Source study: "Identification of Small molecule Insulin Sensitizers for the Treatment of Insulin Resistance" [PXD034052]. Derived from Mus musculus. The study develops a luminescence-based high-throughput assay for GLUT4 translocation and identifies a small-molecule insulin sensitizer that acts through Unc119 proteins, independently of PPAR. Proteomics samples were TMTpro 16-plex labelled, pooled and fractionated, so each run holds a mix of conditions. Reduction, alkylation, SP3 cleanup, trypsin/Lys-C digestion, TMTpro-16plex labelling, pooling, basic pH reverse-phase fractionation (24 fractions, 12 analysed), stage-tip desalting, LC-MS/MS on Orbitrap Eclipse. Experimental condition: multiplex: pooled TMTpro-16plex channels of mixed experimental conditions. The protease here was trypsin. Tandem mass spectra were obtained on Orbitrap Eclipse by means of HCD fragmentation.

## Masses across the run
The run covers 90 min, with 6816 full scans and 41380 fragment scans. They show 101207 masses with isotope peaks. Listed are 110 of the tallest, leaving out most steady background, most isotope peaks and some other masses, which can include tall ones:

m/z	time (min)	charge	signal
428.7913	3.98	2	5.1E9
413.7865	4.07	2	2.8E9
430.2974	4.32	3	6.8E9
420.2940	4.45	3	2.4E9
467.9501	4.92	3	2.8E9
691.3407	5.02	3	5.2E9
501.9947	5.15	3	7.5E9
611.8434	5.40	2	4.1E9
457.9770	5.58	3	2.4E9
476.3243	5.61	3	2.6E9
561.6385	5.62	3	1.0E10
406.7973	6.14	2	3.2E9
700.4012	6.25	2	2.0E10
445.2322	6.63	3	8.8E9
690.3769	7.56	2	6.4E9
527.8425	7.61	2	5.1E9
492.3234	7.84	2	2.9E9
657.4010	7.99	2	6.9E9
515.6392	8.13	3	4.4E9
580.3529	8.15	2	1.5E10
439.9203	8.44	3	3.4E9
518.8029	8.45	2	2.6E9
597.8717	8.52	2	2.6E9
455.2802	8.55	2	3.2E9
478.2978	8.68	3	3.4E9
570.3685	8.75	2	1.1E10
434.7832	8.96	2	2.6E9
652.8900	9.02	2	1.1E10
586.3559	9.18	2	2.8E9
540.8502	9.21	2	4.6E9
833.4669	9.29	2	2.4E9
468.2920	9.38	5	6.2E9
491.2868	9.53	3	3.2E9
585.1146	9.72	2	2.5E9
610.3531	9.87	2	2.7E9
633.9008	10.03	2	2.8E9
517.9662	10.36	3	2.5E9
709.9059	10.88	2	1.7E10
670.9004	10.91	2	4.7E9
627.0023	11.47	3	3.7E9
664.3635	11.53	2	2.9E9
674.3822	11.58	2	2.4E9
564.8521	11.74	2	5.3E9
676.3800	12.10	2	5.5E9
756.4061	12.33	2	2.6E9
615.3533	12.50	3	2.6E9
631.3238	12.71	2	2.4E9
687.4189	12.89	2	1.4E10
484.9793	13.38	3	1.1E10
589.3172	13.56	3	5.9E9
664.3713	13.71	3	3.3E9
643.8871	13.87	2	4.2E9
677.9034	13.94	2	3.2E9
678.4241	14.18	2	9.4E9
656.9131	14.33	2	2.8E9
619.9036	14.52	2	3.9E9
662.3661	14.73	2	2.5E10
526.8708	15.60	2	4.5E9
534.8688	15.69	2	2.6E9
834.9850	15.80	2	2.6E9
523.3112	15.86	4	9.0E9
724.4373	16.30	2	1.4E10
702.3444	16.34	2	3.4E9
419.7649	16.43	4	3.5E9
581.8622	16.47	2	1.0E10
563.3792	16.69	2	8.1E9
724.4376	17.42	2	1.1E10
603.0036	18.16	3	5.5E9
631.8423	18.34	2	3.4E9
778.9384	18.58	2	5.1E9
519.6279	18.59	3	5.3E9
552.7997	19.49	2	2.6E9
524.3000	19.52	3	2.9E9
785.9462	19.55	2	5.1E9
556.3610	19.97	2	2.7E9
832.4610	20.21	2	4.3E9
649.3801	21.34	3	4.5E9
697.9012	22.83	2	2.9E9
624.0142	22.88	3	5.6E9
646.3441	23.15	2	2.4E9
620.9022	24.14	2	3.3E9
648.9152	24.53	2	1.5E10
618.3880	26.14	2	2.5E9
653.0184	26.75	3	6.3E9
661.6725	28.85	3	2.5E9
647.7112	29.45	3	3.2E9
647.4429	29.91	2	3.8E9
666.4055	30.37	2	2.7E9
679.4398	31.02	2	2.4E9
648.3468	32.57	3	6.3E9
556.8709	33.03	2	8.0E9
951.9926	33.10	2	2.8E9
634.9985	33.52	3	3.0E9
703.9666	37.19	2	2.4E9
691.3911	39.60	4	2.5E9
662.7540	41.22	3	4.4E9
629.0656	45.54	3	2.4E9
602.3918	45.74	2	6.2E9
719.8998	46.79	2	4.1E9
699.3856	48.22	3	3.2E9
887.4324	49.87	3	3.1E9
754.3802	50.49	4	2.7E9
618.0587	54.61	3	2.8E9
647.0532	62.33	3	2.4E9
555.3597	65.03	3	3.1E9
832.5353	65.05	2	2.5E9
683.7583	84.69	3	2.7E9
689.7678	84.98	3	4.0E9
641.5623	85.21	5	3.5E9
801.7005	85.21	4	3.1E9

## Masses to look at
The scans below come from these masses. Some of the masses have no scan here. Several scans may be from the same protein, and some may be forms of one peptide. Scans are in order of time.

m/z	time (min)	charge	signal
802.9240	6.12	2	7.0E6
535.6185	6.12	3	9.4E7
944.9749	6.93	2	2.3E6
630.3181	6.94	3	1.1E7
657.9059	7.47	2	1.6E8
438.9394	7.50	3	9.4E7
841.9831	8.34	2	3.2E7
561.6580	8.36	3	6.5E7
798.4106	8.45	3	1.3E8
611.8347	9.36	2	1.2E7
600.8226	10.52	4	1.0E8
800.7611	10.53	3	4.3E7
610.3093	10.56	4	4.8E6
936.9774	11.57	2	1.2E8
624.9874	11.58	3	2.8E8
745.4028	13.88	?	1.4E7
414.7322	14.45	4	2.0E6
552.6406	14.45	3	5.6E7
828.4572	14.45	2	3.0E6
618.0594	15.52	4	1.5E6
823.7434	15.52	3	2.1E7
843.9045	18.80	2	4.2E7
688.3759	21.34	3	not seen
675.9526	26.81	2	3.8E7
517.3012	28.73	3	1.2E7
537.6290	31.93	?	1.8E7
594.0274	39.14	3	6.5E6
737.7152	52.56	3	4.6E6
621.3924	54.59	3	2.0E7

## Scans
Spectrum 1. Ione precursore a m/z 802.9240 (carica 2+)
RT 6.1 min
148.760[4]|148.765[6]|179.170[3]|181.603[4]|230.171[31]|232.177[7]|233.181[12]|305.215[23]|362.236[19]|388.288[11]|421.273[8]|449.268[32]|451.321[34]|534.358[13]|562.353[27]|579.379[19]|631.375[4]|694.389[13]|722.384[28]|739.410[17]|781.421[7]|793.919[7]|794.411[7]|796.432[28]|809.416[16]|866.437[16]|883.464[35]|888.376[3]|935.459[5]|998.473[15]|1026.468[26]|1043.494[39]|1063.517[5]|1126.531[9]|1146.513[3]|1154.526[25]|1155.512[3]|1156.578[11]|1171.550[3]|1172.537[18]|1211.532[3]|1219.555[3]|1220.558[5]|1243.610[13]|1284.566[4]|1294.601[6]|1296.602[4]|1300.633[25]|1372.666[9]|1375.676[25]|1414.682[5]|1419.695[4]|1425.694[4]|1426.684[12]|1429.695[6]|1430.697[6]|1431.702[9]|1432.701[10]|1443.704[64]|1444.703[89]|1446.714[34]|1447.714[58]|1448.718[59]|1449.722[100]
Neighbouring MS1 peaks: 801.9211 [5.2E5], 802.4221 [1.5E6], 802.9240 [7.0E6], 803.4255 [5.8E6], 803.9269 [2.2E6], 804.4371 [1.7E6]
Best hit: [+304.2071]-GSLC[+57.0215]SGC[+57.0215]QK[+304.2071] (prob. 0.99)
Peak identities:
y1: 451.321
y2: 579.379
y3: 739.410
y4: 796.432
y5: 883.464
y6: 1043.494
y7: 1156.578
y8: 1243.610
b1: 362.236
b2: 449.268
b3: 562.353
b4: 722.384
b5: 809.416
b6: 866.437
b7: 1026.468
b8: 1154.526
a2: 421.273
a3: 534.358
a4: 694.389
a5: 781.421
a7: 998.473
a8: 1126.531
prec-H2O^2: 793.919
prec-NH3^2: 794.411
whole tag: 305.215

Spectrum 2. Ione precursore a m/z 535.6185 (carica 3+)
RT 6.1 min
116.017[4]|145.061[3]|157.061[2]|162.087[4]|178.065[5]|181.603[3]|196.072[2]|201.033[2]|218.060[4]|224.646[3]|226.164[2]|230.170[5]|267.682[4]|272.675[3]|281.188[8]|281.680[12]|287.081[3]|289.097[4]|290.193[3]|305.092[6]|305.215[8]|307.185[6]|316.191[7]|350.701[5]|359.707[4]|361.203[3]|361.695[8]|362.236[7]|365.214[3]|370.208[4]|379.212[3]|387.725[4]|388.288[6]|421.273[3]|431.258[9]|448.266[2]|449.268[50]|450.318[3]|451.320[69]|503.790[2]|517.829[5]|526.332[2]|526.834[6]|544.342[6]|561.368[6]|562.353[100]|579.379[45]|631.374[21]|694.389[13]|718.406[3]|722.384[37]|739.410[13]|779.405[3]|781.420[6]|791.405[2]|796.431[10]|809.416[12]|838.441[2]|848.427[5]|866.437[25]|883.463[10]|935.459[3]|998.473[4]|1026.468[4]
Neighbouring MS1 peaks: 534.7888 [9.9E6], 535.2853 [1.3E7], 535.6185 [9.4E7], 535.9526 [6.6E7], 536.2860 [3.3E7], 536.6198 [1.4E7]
Same neutral mass as scan 1, at another charge and at about the same time. Shared peaks include scan 1's b5, b6, b7, y1, y2, y3, y4 and y5.
Best hit: [+304.2071]-GSLC[+57.0215]SGC[+57.0215]QK[+304.2071] (prob. 0.99)
Peak identities:
y1: 451.320
y1^2: 226.164
y2: 579.379
y2^2: 290.193
y3: 739.410
y3^2: 370.208
y4: 796.431
y5: 883.463
b1: 362.236
b2: 449.268
b3: 562.353
b4: 722.384
b5: 809.416
b6: 866.437
b7: 1026.468
y2-H2O: 561.368
y2-NH3^2: 281.680
y3-NH3^2: 361.695
y4-NH3: 779.405
b2-H2O: 431.258
b3-H2O: 544.342
b5-H2O: 791.405
b6-H2O: 848.427
a2: 421.273
a4: 694.389
a5: 781.420
a6: 838.441
a7: 998.473
int. SG: 145.061
int. GC[+57.0215]: 218.060
int. C[+57.0215]SG-H2O: 287.081
int. C[+57.0215]Q: 289.097
int. C[+57.0215]SG: 305.092
whole tag: 305.215

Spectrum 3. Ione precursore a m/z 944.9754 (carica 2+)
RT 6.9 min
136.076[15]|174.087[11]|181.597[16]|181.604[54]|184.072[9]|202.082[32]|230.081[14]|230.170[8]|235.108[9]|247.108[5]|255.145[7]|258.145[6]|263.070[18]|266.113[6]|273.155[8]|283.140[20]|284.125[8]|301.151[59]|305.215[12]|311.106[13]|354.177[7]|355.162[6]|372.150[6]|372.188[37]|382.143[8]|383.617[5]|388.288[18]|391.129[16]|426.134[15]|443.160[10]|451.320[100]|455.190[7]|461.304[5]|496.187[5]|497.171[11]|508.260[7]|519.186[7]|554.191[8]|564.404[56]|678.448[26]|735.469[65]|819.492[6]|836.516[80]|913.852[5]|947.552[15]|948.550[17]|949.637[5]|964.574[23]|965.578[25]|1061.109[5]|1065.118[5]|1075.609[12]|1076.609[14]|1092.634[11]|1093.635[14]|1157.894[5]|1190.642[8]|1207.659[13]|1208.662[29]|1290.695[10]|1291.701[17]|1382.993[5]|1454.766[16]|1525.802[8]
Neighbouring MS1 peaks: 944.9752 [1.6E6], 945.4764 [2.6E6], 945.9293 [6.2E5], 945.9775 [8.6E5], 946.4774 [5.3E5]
Best hit: NSVAYM[+15.9949]DQQTGNLK[+304.2071] (prob. 0.99)
Peak identities:
y1: 451.320
y2: 564.404
y3: 678.448
y4: 735.469
y5: 836.516
y6: 964.574
y7: 1092.634
y8: 1207.659
b2: 202.082
b3: 301.151
b4: 372.188
y5-NH3: 819.492
y6-NH3: 947.552
y7-NH3: 1075.609
y8-NH3: 1190.642
y9-CH4SO: 1290.695
b2-H2O: 184.072
b3-H2O: 283.140
b3-NH3: 284.125
b4-H2O: 354.177
b4-NH3: 355.162
a2: 174.087
a3: 273.155
int. AY: 235.108
int. SVA: 258.145
int. M[+15.9949]D: 263.070
int. YM[+15.9949]: 311.106
int. DQQ: 372.150
int. AYM[+15.9949]: 382.143
int. M[+15.9949]DQ: 391.129
int. YM[+15.9949]D: 426.134
int. AYM[+15.9949]D: 497.171
int. M[+15.9949]DQQ: 519.186
int. YM[+15.9949]DQ: 554.191
imm. Y: 136.076
whole tag: 305.215
y6-NH3+i: 948.550
y6+i: 965.578
y7-NH3+i: 1076.609
y7+i: 1093.635

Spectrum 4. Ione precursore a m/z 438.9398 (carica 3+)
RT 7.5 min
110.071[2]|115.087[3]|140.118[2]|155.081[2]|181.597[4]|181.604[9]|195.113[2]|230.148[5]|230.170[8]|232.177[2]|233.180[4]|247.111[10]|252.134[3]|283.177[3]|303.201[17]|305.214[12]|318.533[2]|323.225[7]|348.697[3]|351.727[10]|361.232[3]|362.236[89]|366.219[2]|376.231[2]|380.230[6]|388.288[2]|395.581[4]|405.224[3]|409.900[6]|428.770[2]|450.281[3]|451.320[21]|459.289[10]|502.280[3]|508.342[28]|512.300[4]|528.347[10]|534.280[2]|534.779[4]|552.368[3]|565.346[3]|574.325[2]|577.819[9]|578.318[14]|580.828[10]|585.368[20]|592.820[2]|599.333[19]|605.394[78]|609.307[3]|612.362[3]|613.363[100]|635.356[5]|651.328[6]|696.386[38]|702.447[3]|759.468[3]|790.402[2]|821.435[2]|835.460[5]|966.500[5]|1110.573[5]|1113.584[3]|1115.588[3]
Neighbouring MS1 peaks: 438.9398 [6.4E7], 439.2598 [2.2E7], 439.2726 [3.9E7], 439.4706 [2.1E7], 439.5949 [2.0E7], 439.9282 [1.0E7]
Best hit: [+304.2071]-GPPGPPGK[+304.2071] (prob. 0.99)
Peak identities:
y1: 451.320
y2: 508.342
y3: 605.394
y3^2: 303.201
y4: 702.447
y4^2: 351.727
y5: 759.468
b1: 362.236
b2: 459.289
b4: 613.363
a3: 528.347
a4: 585.368
int. PG: 155.081
int. PP: 195.113
int. PPG: 252.134
whole tag: 305.214

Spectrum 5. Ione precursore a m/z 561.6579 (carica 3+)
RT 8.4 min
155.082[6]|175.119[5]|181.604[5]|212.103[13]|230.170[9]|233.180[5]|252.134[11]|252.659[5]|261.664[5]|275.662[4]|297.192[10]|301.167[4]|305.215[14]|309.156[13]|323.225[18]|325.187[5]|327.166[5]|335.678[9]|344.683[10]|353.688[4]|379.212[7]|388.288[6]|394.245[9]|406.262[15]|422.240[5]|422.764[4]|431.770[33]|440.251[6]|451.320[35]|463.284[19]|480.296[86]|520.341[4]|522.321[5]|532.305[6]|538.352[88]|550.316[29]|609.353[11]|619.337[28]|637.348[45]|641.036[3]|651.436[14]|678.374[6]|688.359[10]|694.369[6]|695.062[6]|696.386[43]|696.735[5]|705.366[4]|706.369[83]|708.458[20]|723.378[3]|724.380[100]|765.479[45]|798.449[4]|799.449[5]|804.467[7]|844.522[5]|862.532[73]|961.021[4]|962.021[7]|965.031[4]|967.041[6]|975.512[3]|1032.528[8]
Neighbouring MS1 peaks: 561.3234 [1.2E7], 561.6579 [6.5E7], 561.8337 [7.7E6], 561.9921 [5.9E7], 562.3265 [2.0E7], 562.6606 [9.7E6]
Best hit: [+304.2071]-TGSSSPPGGLSK[+304.2071] (prob. 0.99)
Peak identities:
y1: 451.320
y2: 538.352
y3: 651.436
y4: 708.458
y5: 765.479
y6: 862.532
y6^2: 431.770
y7^2: 480.296
b1: 406.262
b2: 463.284
b3: 550.316
b4: 637.348
b5: 724.380
b8: 975.512
b9: 1032.528
y2-H2O: 520.341
y6-H2O: 844.522
y6-H2O^2: 422.764
b3-H2O: 532.305
b4-H2O: 619.337
b5-H2O: 706.369
a3: 522.321
a4: 609.353
a5: 696.386
int. PG: 155.082
int. PGG: 212.103
int. PPG: 252.134
int. PPGG: 309.156
int. PGGL: 325.187
int. PPGGL: 422.240
whole tag: 305.215

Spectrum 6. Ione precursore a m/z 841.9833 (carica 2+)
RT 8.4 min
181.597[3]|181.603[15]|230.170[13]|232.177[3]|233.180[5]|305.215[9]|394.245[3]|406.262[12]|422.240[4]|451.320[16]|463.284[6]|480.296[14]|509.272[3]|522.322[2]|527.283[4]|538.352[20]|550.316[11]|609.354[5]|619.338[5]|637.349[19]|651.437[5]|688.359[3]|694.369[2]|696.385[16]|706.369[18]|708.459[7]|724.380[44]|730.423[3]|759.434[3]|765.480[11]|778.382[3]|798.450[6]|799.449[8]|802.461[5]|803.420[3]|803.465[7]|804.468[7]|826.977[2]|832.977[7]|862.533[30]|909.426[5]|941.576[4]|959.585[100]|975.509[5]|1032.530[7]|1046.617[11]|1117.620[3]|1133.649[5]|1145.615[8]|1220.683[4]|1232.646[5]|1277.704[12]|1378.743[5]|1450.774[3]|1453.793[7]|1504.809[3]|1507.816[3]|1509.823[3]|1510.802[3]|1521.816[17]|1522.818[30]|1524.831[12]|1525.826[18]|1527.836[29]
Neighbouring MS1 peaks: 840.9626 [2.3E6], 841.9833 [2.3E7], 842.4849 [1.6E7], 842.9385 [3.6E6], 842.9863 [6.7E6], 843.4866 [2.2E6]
Same neutral mass as scan 5, at another charge and at about the same time. Recurring here: scan 5's b9, y1, y2, y3, y4, y5, y6 and y7^2.
Best hit: [+304.2071]-TGSSSPPGGLSK[+304.2071] (prob. 0.99)
Peak identities:
y1: 451.320
y2: 538.352
y3: 651.437
y4: 708.459
y5: 765.480
y6: 862.533
y7: 959.585
y7^2: 480.296
y8: 1046.617
y9: 1133.649
y10: 1220.683
y11: 1277.704
b1: 406.262
b2: 463.284
b3: 550.316
b4: 637.349
b5: 724.380
b8: 975.509
b9: 1032.530
b10: 1145.615
b11: 1232.646
y7-H2O: 941.576
b4-H2O: 619.338
b5-H2O: 706.369
b6-H2O: 803.420
a3: 522.322
a4: 609.354
a5: 696.385
a10: 1117.620
prec-H2O^2: 832.977
int. PPGGL: 422.240
int. PPGGLS: 509.272
whole tag: 305.215

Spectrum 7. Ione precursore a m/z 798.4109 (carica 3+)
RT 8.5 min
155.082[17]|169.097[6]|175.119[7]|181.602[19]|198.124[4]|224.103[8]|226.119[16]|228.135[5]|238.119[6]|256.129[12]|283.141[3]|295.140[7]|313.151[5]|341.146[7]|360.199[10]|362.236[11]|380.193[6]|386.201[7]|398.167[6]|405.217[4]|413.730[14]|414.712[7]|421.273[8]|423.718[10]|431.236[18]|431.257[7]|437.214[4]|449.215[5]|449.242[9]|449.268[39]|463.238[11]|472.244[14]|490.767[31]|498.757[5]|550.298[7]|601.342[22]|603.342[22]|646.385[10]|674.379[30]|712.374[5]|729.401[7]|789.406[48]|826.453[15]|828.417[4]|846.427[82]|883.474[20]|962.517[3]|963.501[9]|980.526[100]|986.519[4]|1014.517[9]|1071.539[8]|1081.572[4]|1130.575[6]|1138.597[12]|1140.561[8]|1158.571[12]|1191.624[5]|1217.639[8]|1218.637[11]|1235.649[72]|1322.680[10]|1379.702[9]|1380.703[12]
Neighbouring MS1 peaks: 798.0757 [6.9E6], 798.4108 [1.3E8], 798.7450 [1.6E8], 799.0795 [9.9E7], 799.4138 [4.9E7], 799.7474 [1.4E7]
Best hit: [+304.2071]-GSPGADGPAGSPGTPGPQGIAGQR (prob. 0.99)
Peak identities:
y1: 175.119
y3: 360.199
y4: 431.236
y6: 601.342
y7: 729.401
y8: 826.453
y8^2: 413.730
y9: 883.474
y10: 980.526
y10^2: 490.767
y11: 1081.572
y12: 1138.597
y13: 1235.649
y14: 1322.680
y15: 1379.702
b1: 362.236
b2: 449.268
b4: 603.342
b5: 674.379
b6: 789.406
b7: 846.427
b9: 1014.517
b10: 1071.539
b11: 1158.571
y7-NH3: 712.374
y8-NH3^2: 405.217
y10-NH3: 963.501
y13-H2O: 1217.639
b2-H2O: 431.257
b7-H2O: 828.417
b11-H2O: 1140.561
a2: 421.273
a5: 646.385
a9: 986.519
a11: 1130.575
int. PG: 155.082
int. PA: 169.097
int. PQ-CO: 198.124
int. PQ: 226.119
int. PGT-H2O: 238.119
int. PGT: 256.129
int. GPQ: 283.141
int. SPGA: 313.151
int. PGAD: 341.146
int. PGPQ: 380.193
int. PGADG: 398.167
int. PGPQG: 437.214
int. PGPQGI: 550.298
y13-H2O+i: 1218.637
y15+i: 1380.703

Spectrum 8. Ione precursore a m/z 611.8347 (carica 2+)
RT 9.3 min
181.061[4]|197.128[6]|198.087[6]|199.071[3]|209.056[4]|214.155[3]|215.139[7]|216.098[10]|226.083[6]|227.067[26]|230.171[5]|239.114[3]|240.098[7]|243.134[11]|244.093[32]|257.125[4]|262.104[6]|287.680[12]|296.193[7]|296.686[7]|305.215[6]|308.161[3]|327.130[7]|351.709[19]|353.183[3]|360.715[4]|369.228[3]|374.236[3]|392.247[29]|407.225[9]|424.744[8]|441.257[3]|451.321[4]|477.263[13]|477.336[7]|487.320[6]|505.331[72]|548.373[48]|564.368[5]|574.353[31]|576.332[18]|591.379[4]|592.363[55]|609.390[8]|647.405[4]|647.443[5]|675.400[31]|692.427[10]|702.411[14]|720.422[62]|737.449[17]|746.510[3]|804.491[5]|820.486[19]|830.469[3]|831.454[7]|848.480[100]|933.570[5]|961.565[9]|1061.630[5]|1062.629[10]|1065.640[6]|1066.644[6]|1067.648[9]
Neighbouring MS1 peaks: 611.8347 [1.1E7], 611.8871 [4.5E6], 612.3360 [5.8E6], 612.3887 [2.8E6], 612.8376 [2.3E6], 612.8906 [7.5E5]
Best hit: [+304.2071]-SLSQQIEN (prob. 0.99)
Peak identities:
y2: 262.104
b1: 392.247
b2: 505.331
b3: 592.363
b4: 720.422
b5: 848.480
b6: 961.565
y2-H2O: 244.093
b2-H2O: 487.320
b3-H2O: 574.353
b4-H2O: 702.411
b5-H2O: 830.469
b5-NH3: 831.454
a2: 477.336
a3: 564.368
a4: 692.427
a5: 820.486
a6: 933.570
int. SQ-H2O: 198.087
int. IE-CO: 215.139
int. SQ: 216.098
int. IE: 243.134
int. QQ: 257.125
whole tag: 305.215

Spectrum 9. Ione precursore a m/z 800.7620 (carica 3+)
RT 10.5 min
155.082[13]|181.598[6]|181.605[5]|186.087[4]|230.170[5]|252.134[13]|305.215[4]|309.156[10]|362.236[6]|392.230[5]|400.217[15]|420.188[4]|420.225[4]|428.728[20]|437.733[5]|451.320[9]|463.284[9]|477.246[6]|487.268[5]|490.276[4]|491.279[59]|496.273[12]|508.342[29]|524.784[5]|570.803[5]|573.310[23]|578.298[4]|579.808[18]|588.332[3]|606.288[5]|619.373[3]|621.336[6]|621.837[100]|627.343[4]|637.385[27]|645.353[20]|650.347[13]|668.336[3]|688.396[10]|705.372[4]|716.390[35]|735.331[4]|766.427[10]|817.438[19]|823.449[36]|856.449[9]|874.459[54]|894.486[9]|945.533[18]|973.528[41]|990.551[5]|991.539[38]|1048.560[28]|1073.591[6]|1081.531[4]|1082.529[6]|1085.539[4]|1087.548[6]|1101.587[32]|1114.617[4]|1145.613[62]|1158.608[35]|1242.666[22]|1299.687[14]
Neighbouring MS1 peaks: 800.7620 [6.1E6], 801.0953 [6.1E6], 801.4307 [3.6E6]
Best hit: [+304.2071]-GEPGATGVQGPPGPAGEEGK[+304.2071] (prob. 0.99)
Peak identities:
y1: 451.320
y2: 508.342
y3: 637.385
y4: 766.427
y5: 823.449
y6: 894.486
y7: 991.539
y7^2: 496.273
y8: 1048.560
y8^2: 524.784
y9: 1145.613
y9^2: 573.310
y10: 1242.666
y10^2: 621.837
y11: 1299.687
y11^2: 650.347
b1: 362.236
b2: 491.279
b3: 588.332
b4: 645.353
b5: 716.390
b6: 817.438
b7: 874.459
b8: 973.528
b9: 1101.587
b10: 1158.608
y3-H2O: 619.373
y7-H2O^2: 487.268
y12-H2O^2: 705.372
b4-H2O: 627.343
b7-H2O: 856.449
a2: 463.284
a5: 688.396
a8: 945.533
a9: 1073.591
int. PG: 155.082
int. QG: 186.087
int. GPP: 252.134
int. GPPG: 309.156
int. PPGPA: 420.225
int. PPGPAG: 477.246
whole tag: 305.215

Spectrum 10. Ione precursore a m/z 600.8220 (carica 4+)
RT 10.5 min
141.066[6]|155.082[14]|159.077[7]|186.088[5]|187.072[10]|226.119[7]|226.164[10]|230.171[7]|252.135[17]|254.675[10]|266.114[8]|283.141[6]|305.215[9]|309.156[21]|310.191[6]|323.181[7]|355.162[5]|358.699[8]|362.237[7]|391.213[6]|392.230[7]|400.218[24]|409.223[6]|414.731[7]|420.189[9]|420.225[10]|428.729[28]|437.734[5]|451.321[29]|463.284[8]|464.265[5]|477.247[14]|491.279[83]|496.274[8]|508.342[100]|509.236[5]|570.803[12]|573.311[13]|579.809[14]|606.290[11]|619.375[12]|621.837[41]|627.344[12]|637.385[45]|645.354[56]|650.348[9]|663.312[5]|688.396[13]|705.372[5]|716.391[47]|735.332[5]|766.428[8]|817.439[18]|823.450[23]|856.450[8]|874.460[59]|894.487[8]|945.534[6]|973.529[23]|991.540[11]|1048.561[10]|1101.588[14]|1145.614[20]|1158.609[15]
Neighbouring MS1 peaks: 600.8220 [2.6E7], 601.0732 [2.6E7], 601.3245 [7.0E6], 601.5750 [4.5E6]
The same neutral mass as scan 9, in a different charge state and at about the same time. Shared peaks include that scan's y6, y7, y7^2, y8, y9, y9^2, y10^2 and y11^2.
Best hit: [+304.2071]-GEPGATGVQGPPGPAGEEGK[+304.2071] (prob. 0.99)
Peak identities:
y1: 451.321
y1^2: 226.164
y2: 508.342
y2^2: 254.675
y3: 637.385
y4: 766.428
y5: 823.450
y6: 894.487
y7: 991.540
y7^2: 496.274
y8: 1048.561
y9: 1145.614
y9^2: 573.311
y10^2: 621.837
y11^2: 650.348
b1: 362.237
b2: 491.279
b4: 645.354
b5: 716.391
b6: 817.439
b7: 874.460
b8: 973.529
b9: 1101.588
b10: 1158.609
y3-H2O: 619.375
y3-H2O^2: 310.191
y12-H2O^2: 705.372
b4-H2O: 627.344
b7-H2O: 856.450
a2: 463.284
a5: 688.396
a8: 945.534
int. TG-H2O: 141.066
int. PG: 155.082
int. TG: 159.077
int. QG: 186.088
int. GE: 187.072
int. PGA: 226.119
int. GPP: 252.135
int. QGP: 283.141
int. GPPG: 309.156
int. EPGA: 355.162
int. PPGPA: 420.225
int. PPGPAG: 477.247
int. PGPAGE: 509.236
whole tag: 305.215

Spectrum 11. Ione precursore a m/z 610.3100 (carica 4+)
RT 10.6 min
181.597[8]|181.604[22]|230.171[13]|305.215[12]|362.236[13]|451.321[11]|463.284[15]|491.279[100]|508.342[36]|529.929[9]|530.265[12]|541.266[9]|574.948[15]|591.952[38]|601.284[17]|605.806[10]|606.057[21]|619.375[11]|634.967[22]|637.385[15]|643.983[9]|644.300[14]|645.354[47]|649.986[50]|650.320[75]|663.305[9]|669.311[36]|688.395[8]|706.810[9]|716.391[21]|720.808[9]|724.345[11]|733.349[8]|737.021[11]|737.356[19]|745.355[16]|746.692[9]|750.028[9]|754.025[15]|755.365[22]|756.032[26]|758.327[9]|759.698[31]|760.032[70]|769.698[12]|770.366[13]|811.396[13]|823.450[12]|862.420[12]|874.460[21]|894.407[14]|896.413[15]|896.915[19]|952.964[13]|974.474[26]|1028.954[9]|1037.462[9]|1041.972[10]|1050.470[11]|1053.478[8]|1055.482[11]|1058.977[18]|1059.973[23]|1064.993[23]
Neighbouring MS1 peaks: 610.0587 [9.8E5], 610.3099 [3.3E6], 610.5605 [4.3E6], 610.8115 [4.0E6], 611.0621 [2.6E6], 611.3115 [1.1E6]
Compared with scan 9, this peptide measures about 37.95 Da heavier. Recurring here: scan 9's b1, b2, b4, b5, b7, y1, y2 and y3.
Best hit: [+304.2071]-GEPGATGVQGPPGPAGEEGK[+304.2071] and a calcium ion in place of two protons (+37.947 Da), position not fixed by the fragments (prob. 0.90)
Peak identities:
y1: 451.321
y2: 508.342
y3: 637.385
y12^2: 733.349
y14^2: 811.396
y18^2: 974.474
b1: 362.236
b2: 491.279
b4: 645.354
b5: 716.391
b7: 874.460
y3-H2O: 619.375
y12-H2O^2: 724.345
a2: 463.284
a5: 688.395
prec-H2O^4: 605.806
prec-NH3^4: 606.057
whole tag: 305.215

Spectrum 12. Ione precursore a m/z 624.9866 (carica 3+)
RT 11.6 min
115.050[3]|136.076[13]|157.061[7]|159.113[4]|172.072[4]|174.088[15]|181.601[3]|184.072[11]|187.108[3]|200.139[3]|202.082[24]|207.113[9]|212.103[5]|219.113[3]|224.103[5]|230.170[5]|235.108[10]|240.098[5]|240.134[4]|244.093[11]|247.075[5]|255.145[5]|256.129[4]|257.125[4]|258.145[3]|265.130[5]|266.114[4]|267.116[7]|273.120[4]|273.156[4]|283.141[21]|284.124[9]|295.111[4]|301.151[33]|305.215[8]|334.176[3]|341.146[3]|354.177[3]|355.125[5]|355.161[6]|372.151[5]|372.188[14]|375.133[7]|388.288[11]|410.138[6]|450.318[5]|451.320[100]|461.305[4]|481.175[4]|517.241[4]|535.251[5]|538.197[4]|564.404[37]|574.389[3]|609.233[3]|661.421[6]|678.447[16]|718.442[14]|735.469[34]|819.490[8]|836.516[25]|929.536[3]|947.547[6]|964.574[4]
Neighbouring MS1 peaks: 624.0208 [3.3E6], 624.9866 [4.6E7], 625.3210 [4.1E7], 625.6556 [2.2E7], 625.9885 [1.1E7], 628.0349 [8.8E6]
Compared with scan 3, this peptide measures about 16.00 Da lighter. The peaks in common include scan 3's b3, b4, y1, y2, y3, y4, y5 and y6.
Best hit: NSVAYMDQQTGNLK[+304.2071] (prob. 0.99)
Peak identities:
y1: 451.320
y2: 564.404
y3: 678.447
y4: 735.469
y5: 836.516
y6: 964.574
b2: 202.082
b3: 301.151
b4: 372.188
b5: 535.251
y3-NH3: 661.421
y4-NH3: 718.442
y5-NH3: 819.490
y6-NH3: 947.547
b2-H2O: 184.072
b3-H2O: 283.141
b3-NH3: 284.124
b4-H2O: 354.177
b4-NH3: 355.161
b5-H2O: 517.241
a2: 174.088
a3: 273.156
int. SV-CO: 159.113
int. GN: 172.072
int. SV: 187.108
int. AY-CO: 207.113
int. AY: 235.108
int. SVA-H2O: 240.134
int. DQ: 244.093
int. MD: 247.075
int. QQ: 257.125
int. SVA: 258.145
int. YM-CO: 267.116
int. TGN: 273.120
int. YM: 295.111
int. VAY: 334.176
int. DQQ: 372.151
int. MDQ: 375.133
int. YMD: 410.138
int. AYMD: 481.175
int. YMDQ: 538.197
imm. Y: 136.076
whole tag: 305.215

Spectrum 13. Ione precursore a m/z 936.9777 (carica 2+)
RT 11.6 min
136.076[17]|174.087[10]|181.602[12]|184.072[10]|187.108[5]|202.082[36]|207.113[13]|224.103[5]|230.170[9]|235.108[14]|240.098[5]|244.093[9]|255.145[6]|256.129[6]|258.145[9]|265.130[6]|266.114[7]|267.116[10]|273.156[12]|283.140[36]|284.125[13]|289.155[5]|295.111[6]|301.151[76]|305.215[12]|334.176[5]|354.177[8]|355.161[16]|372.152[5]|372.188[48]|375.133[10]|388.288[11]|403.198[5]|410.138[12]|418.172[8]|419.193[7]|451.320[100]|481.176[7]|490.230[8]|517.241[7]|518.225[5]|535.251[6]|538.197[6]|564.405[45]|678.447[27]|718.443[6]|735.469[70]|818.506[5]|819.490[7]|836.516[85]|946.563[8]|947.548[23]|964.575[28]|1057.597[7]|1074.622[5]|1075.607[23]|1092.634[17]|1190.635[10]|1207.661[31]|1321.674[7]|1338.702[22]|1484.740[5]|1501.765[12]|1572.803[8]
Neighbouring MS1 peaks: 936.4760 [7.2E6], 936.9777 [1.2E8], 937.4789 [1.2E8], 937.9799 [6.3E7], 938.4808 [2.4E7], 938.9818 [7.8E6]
Same neutral mass as scan 12, in a different charge state and at about the same time. The peaks in common include scan 12's b4, b5, y1, y2, y3, y4, y5 and y6.
Best hit: NSVAYMDQQTGNLK[+304.2071] (prob. 0.99)
Peak identities:
y1: 451.320
y2: 564.405
y3: 678.447
y4: 735.469
y5: 836.516
y6: 964.575
y7: 1092.634
y8: 1207.661
y9: 1338.702
y10: 1501.765
y11: 1572.803
b2: 202.082
b3: 301.151
b4: 372.188
b5: 535.251
y4-NH3: 718.443
y5-H2O: 818.506
y5-NH3: 819.490
y6-H2O: 946.563
y6-NH3: 947.548
y7-H2O: 1074.622
y7-NH3: 1075.607
y8-NH3: 1190.635
y9-NH3: 1321.674
y10-NH3: 1484.740
b2-H2O: 184.072
b3-H2O: 283.140
b3-NH3: 284.125
b4-H2O: 354.177
b4-NH3: 355.161
b5-H2O: 517.241
b5-NH3: 518.225
a2: 174.087
a3: 273.156
int. SV: 187.108
int. AY-CO: 207.113
int. AY: 235.108
int. DQ: 244.093
int. SVA: 258.145
int. YM-CO: 267.116
int. YM: 295.111
int. VAY: 334.176
int. DQQ: 372.152
int. MDQ: 375.133
int. YMD: 410.138
int. AYMD: 481.176
int. YMDQ: 538.197
imm. Y: 136.076
whole tag: 305.215

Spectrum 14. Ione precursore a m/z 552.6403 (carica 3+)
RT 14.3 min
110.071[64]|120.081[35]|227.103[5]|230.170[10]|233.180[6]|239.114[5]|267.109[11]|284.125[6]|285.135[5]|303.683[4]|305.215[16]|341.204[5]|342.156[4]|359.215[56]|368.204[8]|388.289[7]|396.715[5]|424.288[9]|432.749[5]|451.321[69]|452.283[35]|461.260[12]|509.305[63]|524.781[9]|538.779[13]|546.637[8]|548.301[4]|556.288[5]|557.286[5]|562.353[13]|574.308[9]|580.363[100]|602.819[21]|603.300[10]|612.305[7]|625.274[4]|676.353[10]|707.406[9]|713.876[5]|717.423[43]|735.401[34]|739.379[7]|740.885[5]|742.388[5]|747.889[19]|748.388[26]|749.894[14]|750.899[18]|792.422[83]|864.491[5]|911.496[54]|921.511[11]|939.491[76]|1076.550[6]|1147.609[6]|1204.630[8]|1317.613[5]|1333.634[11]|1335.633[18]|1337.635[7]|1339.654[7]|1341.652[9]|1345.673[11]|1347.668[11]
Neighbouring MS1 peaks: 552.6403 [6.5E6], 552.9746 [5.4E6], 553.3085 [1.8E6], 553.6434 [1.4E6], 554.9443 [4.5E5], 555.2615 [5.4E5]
Best hit: [+304.2071]-FGPEGFHEK[+304.2071] (prob. 0.99)
Peak identities:
y1: 451.321
y2: 580.363
y3: 717.423
y3^2: 359.215
y4: 864.491
y4^2: 432.749
y5: 921.511
y5^2: 461.260
y7: 1147.609
y7^2: 574.308
y8: 1204.630
y8^2: 602.819
b1: 452.283
b2: 509.305
b4: 735.401
b5: 792.422
b6: 939.491
b7: 1076.550
b7^2: 538.779
b8^2: 603.300
y2-H2O: 562.353
a1: 424.288
a4: 707.406
a6: 911.496
prec-H2O^3: 546.637
int. PE: 227.103
int. HE-CO: 239.114
int. HE: 267.109
int. GPE: 284.125
int. FH: 285.135
int. GFH: 342.156
imm. H: 110.071
imm. F: 120.081
whole tag: 305.215

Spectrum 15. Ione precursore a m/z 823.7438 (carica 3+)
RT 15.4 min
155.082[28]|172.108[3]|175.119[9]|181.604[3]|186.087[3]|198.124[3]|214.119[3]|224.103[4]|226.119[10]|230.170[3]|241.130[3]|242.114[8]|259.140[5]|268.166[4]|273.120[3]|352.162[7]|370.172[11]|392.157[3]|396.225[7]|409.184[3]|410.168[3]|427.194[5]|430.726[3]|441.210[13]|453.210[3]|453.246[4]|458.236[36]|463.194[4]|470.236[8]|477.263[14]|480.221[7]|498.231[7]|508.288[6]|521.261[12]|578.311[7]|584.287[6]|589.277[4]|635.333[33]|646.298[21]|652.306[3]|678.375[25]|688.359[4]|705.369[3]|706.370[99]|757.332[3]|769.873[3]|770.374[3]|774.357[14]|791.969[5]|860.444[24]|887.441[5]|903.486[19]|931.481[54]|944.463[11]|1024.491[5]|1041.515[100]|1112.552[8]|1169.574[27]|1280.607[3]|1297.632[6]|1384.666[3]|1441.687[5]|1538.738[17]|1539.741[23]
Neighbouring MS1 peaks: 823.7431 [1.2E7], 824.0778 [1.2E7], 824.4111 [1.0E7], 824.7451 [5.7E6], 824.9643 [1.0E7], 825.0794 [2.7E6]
Best hit: [+304.2071]-GDTGAPGAPGSQGAPGLQGMPGER (prob. 0.99)
Peak identities:
y1: 175.119
y4: 458.236
y5: 589.277
y6: 646.298
y7: 774.357
y8: 887.441
y9: 944.463
y10: 1041.515
y10^2: 521.261
y11: 1112.552
y12: 1169.574
y13: 1297.632
y14: 1384.666
y15: 1441.687
y16: 1538.738
y16^2: 769.873
b2: 477.263
b3: 578.311
b4: 635.333
b5: 706.370
b7: 860.444
b8: 931.481
y4-NH3: 441.210
y7-NH3: 757.332
y10-NH3: 1024.491
y13-NH3: 1280.607
b5-H2O: 688.359
a5: 678.375
a8: 903.486
int. PG: 155.082
int. QG: 186.087
int. PGS-H2O: 224.103
int. GAP: 226.119
int. PGS: 242.114
int. PGL: 268.166
int. GSQ: 273.120
int. PGSQ: 370.172
int. PGLQ: 396.225
int. PGSQG: 427.194
int. PGLQG: 453.246
int. PGSQGA: 498.231
int. PGLQGM: 584.287
y16^2+i: 770.374
y16+i: 1539.741

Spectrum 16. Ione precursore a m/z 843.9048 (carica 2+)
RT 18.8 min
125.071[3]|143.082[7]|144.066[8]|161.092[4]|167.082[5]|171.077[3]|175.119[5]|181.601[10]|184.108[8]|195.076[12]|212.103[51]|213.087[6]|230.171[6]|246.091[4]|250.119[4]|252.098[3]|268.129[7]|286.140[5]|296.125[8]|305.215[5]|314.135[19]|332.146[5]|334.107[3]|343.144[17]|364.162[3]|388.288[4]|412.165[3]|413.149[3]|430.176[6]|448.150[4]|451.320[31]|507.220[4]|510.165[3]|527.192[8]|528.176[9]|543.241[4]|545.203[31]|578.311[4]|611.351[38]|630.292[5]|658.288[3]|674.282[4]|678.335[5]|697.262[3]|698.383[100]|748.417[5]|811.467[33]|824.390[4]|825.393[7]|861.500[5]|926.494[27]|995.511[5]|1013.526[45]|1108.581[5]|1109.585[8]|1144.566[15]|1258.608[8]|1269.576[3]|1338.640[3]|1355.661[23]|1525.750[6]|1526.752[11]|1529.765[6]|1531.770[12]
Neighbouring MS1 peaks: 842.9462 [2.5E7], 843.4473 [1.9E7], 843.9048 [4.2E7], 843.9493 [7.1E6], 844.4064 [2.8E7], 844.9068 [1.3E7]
Best hit: [+42.0106]-TSTPNMSDISC[+57.0215]K[+304.2071] (prob. 0.99)
Peak identities:
y1: 451.320
y2: 611.351
y3: 698.383
y4: 811.467
y5: 926.494
y6: 1013.526
y7: 1144.566
y8: 1258.608
y9: 1355.661
y9^2: 678.335
b1: 144.066
b3: 332.146
b5: 543.241
b6: 674.282
y6-H2O: 995.511
y9-NH3: 1338.640
b2-H2O: 213.087
b3-H2O: 314.135
int. PN-CO: 184.108
int. PN: 212.103
int. NM: 246.091
int. STP-H2O: 268.129
int. STP: 286.140
int. MSD: 334.107
int. PNM: 343.144
int. PNMS: 430.176
int. NMSD: 448.150
int. PNMSD: 545.203
int. PNMSDI: 658.288
whole tag: 305.215
Likely interfering peptide: [+304.2071]-TGDLGIPPNPEDR/2 at m/z 842.95, with y1 175.119, b3 578.311, b5 748.417, y7 824.390, b6 861.500

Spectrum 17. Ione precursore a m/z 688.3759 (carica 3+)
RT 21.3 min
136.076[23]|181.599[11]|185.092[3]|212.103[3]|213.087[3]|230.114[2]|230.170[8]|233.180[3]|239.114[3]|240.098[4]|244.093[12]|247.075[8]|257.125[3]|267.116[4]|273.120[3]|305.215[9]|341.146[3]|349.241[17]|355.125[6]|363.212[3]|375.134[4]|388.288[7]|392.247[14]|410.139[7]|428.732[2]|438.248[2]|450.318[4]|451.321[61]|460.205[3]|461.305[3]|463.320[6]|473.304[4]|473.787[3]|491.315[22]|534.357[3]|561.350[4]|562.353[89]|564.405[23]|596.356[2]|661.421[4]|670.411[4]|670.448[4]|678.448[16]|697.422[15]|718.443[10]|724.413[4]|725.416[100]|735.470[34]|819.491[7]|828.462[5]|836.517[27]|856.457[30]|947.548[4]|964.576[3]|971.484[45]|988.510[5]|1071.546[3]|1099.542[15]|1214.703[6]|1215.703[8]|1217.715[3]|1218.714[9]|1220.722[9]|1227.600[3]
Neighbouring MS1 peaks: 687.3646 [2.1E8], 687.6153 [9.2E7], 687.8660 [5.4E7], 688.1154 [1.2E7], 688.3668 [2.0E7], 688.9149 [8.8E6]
Relative to scan 13, the neutral mass is about 190.17 Da heavier. Shared peaks include that scan's y1, y2, y3, y4, y5 and y6. Moved by the same mass: scan 13's b2 to 392.247 (b1 here), b3 to 491.315 (b2 here), b4 to 562.353 (b3 here), b5 to 725.416 (b4 here).
Best hit: [+304.2071]-SVAYMDQQTGNLK[+304.2071] (prob. 0.99)
Peak identities:
y1: 451.321
y2: 564.405
y3: 678.448
y4: 735.470
y5: 836.517
y6: 964.576
b1: 392.247
b2: 491.315
b3: 562.353
b4: 725.416
b5: 856.457
b6: 971.484
b7: 1099.542
b8: 1227.600
y3-NH3: 661.421
y4-NH3: 718.443
y5-NH3: 819.491
y6-NH3: 947.548
y6-H2O^2: 473.787
b2-H2O: 473.304
a2: 463.320
a3: 534.357
a4: 697.422
a5: 828.462
a7: 1071.546
int. QT-H2O: 212.103
int. QT: 230.114
int. DQ: 244.093
int. MD: 247.075
int. QQ: 257.125
int. TGN: 273.120
int. MDQ: 375.134
int. YMD: 410.139
imm. Y: 136.076
whole tag: 305.215

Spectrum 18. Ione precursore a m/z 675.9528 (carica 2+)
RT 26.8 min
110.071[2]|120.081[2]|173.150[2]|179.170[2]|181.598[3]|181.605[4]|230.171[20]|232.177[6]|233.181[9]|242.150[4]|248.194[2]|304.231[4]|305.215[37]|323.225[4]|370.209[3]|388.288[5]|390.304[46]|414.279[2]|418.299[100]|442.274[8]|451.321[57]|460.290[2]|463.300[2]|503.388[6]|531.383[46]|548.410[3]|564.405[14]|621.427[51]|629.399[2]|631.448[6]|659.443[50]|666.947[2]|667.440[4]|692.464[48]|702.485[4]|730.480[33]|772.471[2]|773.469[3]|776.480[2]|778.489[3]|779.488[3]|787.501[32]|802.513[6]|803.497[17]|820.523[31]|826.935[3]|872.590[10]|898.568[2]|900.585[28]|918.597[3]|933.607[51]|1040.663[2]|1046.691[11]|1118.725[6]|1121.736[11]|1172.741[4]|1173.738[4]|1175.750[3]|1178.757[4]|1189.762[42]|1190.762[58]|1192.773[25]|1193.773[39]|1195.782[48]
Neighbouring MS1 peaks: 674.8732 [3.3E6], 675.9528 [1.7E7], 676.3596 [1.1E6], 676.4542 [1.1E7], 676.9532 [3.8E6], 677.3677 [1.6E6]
Best hit: [+304.2071]-IIQAGIK[+304.2071] (prob. 0.99)
Peak identities:
y1: 451.321
y2: 564.405
y3: 621.427
y4: 692.464
y5: 820.523
y6: 933.607
b1: 418.299
b2: 531.383
b3: 659.443
b4: 730.480
b5: 787.501
b6: 900.585
y5-NH3: 803.497
a1: 390.304
a2: 503.388
a3: 631.448
a4: 702.485
a6: 872.590
prec-H2O^2: 666.947
prec-NH3^2: 667.440
int. IQ: 242.150
int. IQAG: 370.209
whole tag: 305.215

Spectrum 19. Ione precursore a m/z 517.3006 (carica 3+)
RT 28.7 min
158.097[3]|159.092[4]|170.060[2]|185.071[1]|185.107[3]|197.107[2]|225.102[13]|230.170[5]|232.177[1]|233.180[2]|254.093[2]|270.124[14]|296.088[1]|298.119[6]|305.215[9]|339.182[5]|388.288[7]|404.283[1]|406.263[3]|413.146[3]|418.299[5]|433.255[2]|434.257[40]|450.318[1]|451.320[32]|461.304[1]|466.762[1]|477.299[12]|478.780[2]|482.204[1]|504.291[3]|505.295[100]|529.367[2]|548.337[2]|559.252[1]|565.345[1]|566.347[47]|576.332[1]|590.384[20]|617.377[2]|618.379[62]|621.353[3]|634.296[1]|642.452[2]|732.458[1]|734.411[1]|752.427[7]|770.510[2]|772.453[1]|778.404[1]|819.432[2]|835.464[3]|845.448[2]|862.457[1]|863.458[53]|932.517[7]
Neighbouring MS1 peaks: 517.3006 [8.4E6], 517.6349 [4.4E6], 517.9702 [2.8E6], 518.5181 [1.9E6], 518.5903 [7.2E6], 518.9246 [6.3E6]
Best hit: [+304.2071]-EALPT[-18.0106]WDK[+304.2071] (prob. 0.90)
Peak identities:
y1: 451.320
y2: 566.347
y3: 752.427
y4: 835.464
y5: 932.517
y5^2: 466.762
b1: 434.257
b2: 505.295
b3: 618.379
y2-H2O: 548.337
y3-H2O: 734.411
a1: 406.263
a2: 477.299
a3: 590.384
int. T[-18.0106]W: 270.124
int. PT[-18.0106]WD: 482.204
imm. W: 159.092
whole tag: 305.215

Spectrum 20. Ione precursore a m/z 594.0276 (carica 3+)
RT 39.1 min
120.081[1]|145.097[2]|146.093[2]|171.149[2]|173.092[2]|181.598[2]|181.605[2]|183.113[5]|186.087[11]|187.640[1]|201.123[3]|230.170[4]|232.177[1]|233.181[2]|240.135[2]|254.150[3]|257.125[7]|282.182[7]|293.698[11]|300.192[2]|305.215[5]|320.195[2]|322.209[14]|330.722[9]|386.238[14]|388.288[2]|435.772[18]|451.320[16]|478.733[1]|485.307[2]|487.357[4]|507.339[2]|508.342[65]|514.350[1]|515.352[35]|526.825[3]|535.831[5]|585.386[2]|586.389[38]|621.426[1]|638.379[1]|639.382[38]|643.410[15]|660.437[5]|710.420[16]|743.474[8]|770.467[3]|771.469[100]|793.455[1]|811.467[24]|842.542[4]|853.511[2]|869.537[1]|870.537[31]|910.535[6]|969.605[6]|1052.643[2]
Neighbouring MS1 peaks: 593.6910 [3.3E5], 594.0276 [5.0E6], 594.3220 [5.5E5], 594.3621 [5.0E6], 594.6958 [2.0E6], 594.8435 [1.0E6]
Best hit: [+304.2071]-PIAGQVVTAMGK[+304.2071] (prob. 0.99)
Peak identities:
y1: 451.320
y2: 508.342
y3: 639.382
y3^2: 320.195
y4: 710.420
y5: 811.467
y6: 910.535
b2: 515.352
b3: 586.389
b4: 643.410
b5: 771.469
b6: 870.537
b7: 969.605
y5-H2O: 793.455
b6-NH3: 853.511
b8-H2O: 1052.643
a2: 487.357
a5: 743.474
a6: 842.542
int. TA-CO: 145.097
int. TA: 173.092
int. VT-H2O: 183.113
int. GQ: 186.087
int. VT: 201.123
int. AGQ: 257.125
int. VVT-H2O: 282.182
int. VVT: 300.192
whole tag: 305.215

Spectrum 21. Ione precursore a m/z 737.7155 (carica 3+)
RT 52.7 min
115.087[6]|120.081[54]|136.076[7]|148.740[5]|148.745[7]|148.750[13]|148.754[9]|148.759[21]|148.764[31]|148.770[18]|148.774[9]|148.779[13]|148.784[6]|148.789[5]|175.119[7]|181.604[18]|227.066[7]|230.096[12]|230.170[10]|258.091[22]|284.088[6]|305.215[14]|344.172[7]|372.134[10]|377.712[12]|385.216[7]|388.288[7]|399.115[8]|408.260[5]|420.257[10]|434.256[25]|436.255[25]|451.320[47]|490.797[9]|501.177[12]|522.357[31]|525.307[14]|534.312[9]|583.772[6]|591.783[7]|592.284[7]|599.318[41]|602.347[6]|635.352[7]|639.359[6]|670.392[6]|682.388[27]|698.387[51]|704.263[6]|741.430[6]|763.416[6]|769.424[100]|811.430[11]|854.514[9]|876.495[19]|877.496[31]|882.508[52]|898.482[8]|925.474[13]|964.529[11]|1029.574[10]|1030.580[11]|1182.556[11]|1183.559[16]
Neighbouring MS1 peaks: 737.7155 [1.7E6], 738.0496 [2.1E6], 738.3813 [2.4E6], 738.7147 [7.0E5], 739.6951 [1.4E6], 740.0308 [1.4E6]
Best hit: [+304.2071]-MYVALFPC[+57.0215]NEC[+57.0215]AK[+304.2071] (prob. 0.99)
Peak identities:
y1: 451.320
y2: 522.357
y3: 682.388
y4: 811.430
y5: 925.474
y7: 1182.556
y7^2: 591.783
b1: 436.255
b2: 599.318
b3: 698.387
b4: 769.424
b5: 882.508
b6: 1029.574
a1: 408.260
a3: 670.392
a4: 741.430
a5: 854.514
int. PC[+57.0215]-CO: 230.096
int. PC[+57.0215]: 258.091
int. PC[+57.0215]N: 372.134
int. PC[+57.0215]NE: 501.177
imm. F: 120.081
imm. Y: 136.076
whole tag: 305.215
y7^2+i: 592.284
b6+i: 1030.580
y7+i: 1183.559

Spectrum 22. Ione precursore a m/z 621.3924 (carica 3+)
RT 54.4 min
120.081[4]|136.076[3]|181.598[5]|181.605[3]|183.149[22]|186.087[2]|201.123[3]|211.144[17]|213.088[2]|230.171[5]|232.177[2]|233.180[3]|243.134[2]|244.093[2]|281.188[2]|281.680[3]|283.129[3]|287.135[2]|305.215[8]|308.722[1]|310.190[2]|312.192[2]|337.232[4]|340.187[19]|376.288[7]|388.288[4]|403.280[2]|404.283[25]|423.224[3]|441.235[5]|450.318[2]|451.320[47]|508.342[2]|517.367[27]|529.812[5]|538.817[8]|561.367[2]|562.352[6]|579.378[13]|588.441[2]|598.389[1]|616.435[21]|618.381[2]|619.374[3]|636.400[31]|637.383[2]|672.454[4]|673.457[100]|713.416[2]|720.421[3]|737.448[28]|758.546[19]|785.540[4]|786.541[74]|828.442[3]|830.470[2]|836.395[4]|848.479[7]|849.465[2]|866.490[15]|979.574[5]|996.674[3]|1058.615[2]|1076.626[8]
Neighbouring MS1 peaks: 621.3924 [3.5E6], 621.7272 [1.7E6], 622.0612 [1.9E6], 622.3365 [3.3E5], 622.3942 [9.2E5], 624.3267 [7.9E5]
Best hit: [+304.2071]-VLVGIPLETGQK[+304.2071] (prob. 0.99)
Peak identities:
y1: 451.320
y2: 579.378
y3: 636.400
y4: 737.448
y5: 866.490
y6: 979.574
y7: 1076.626
y7^2: 538.817
b1: 404.283
b2: 517.367
b3: 616.435
b4: 673.457
b5: 786.541
b7: 996.674
y2-H2O: 561.367
y2-NH3: 562.352
y2-NH3^2: 281.680
y3-NH3: 619.374
y3-NH3^2: 310.190
y4-NH3: 720.421
y5-H2O: 848.479
y5-NH3: 849.465
y7-H2O: 1058.615
y7-H2O^2: 529.812
a1: 376.288
a3: 588.441
a5: 758.546
int. IP-CO: 183.149
int. GQ: 186.087
int. IP: 211.144
int. LE: 243.134
int. TGQ: 287.135
int. PLE: 340.187
int. PLET: 441.235
whole tag: 305.215

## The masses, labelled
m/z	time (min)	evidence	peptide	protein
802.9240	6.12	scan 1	[+304.2071]-GSLC[+57.0215]SGC[+57.0215]QK[+304.2071]	Pxn
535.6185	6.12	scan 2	[+304.2071]-GSLC[+57.0215]SGC[+57.0215]QK[+304.2071]	Pxn
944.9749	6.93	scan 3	NSVAYM[+15.9949]DQQTGNLK[+304.2071]	Col1a1
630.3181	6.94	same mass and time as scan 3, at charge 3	NSVAYM[+15.9949]DQQTGNLK[+304.2071]	Col1a1
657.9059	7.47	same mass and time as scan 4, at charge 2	[+304.2071]-GPPGPPGK[+304.2071]	Col1a1 (or a close relative)
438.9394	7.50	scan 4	[+304.2071]-GPPGPPGK[+304.2071]	Col1a1 (or a close relative)
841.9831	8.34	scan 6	[+304.2071]-TGSSSPPGGLSK[+304.2071]	Pxn
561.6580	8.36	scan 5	[+304.2071]-TGSSSPPGGLSK[+304.2071]	Pxn
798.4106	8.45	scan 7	[+304.2071]-GSPGADGPAGSPGTPGPQGIAGQR	Col1a1
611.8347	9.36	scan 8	[+304.2071]-SLSQQIEN	Col1a1
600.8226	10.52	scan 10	[+304.2071]-GEPGATGVQGPPGPAGEEGK[+304.2071]	Col1a1
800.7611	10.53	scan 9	[+304.2071]-GEPGATGVQGPPGPAGEEGK[+304.2071]	Col1a1
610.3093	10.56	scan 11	[+304.2071]-GEPGATGVQGPPGPAGEEGK[+304.2071] plus a calcium ion in place of two protons (+37.947 Da), site not determined	Col1a1
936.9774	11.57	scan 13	NSVAYMDQQTGNLK[+304.2071]	Col1a1
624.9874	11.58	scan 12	NSVAYMDQQTGNLK[+304.2071]	Col1a1
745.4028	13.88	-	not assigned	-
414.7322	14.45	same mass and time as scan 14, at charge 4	[+304.2071]-FGPEGFHEK[+304.2071]	Pxn
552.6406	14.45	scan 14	[+304.2071]-FGPEGFHEK[+304.2071]	Pxn
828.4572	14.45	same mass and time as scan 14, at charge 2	[+304.2071]-FGPEGFHEK[+304.2071]	Pxn
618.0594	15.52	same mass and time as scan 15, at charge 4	[+304.2071]-GDTGAPGAPGSQGAPGLQGMPGER	Col1a1
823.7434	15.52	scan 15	[+304.2071]-GDTGAPGAPGSQGAPGLQGMPGER	Col1a1
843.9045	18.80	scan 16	[+42.0106]-TSTPNMSDISC[+57.0215]K[+304.2071]	Dctd
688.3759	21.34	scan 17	[+304.2071]-SVAYMDQQTGNLK[+304.2071]	Col1a1
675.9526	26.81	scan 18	[+304.2071]-IIQAGIK[+304.2071]	Dctd
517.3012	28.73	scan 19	[+304.2071]-EALPT[-18.0106]WDK[+304.2071]	Cops4
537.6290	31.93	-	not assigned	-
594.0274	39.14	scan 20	[+304.2071]-PIAGQVVTAMGK[+304.2071]	Pxn
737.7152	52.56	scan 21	[+304.2071]-MYVALFPC[+57.0215]NEC[+57.0215]AK[+304.2071]	Dctd
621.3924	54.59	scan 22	[+304.2071]-VLVGIPLETGQK[+304.2071]	Cops4

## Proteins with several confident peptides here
- Scans 1, 2, 5, 6, 14 and 20: 4 peptides of Paxillin (Pxn, Q8VI36). These scans cover residues 318-329, 364-375, 450-458 and 532-540 of its 591 residues.
- Scans 3, 4, 7, 8, 9, 10, 11, 12, 13, 15 and 17: 7 peptides of Collagen alpha-1(I) chain (Col1a1, P11087). These scans cover residues 210-217, 438-457, 699-722, 924-947, 1226-1233 and 1361-1374 of its 1453 residues. 1 of the peptides could also come from a close relative.
- Scans 16, 18 and 21: 3 peptides of Deoxycytidylate deaminase (Dctd, G3X908). These scans cover residues 2-13, 109-121 and 123-129 of its 184 residues.
- Scans 19 and 22: 2 peptides of COP9 signalosome complex subunit 4 (Cops4, O88544). These scans cover residues 126-137 and 365-372 of its 406 residues.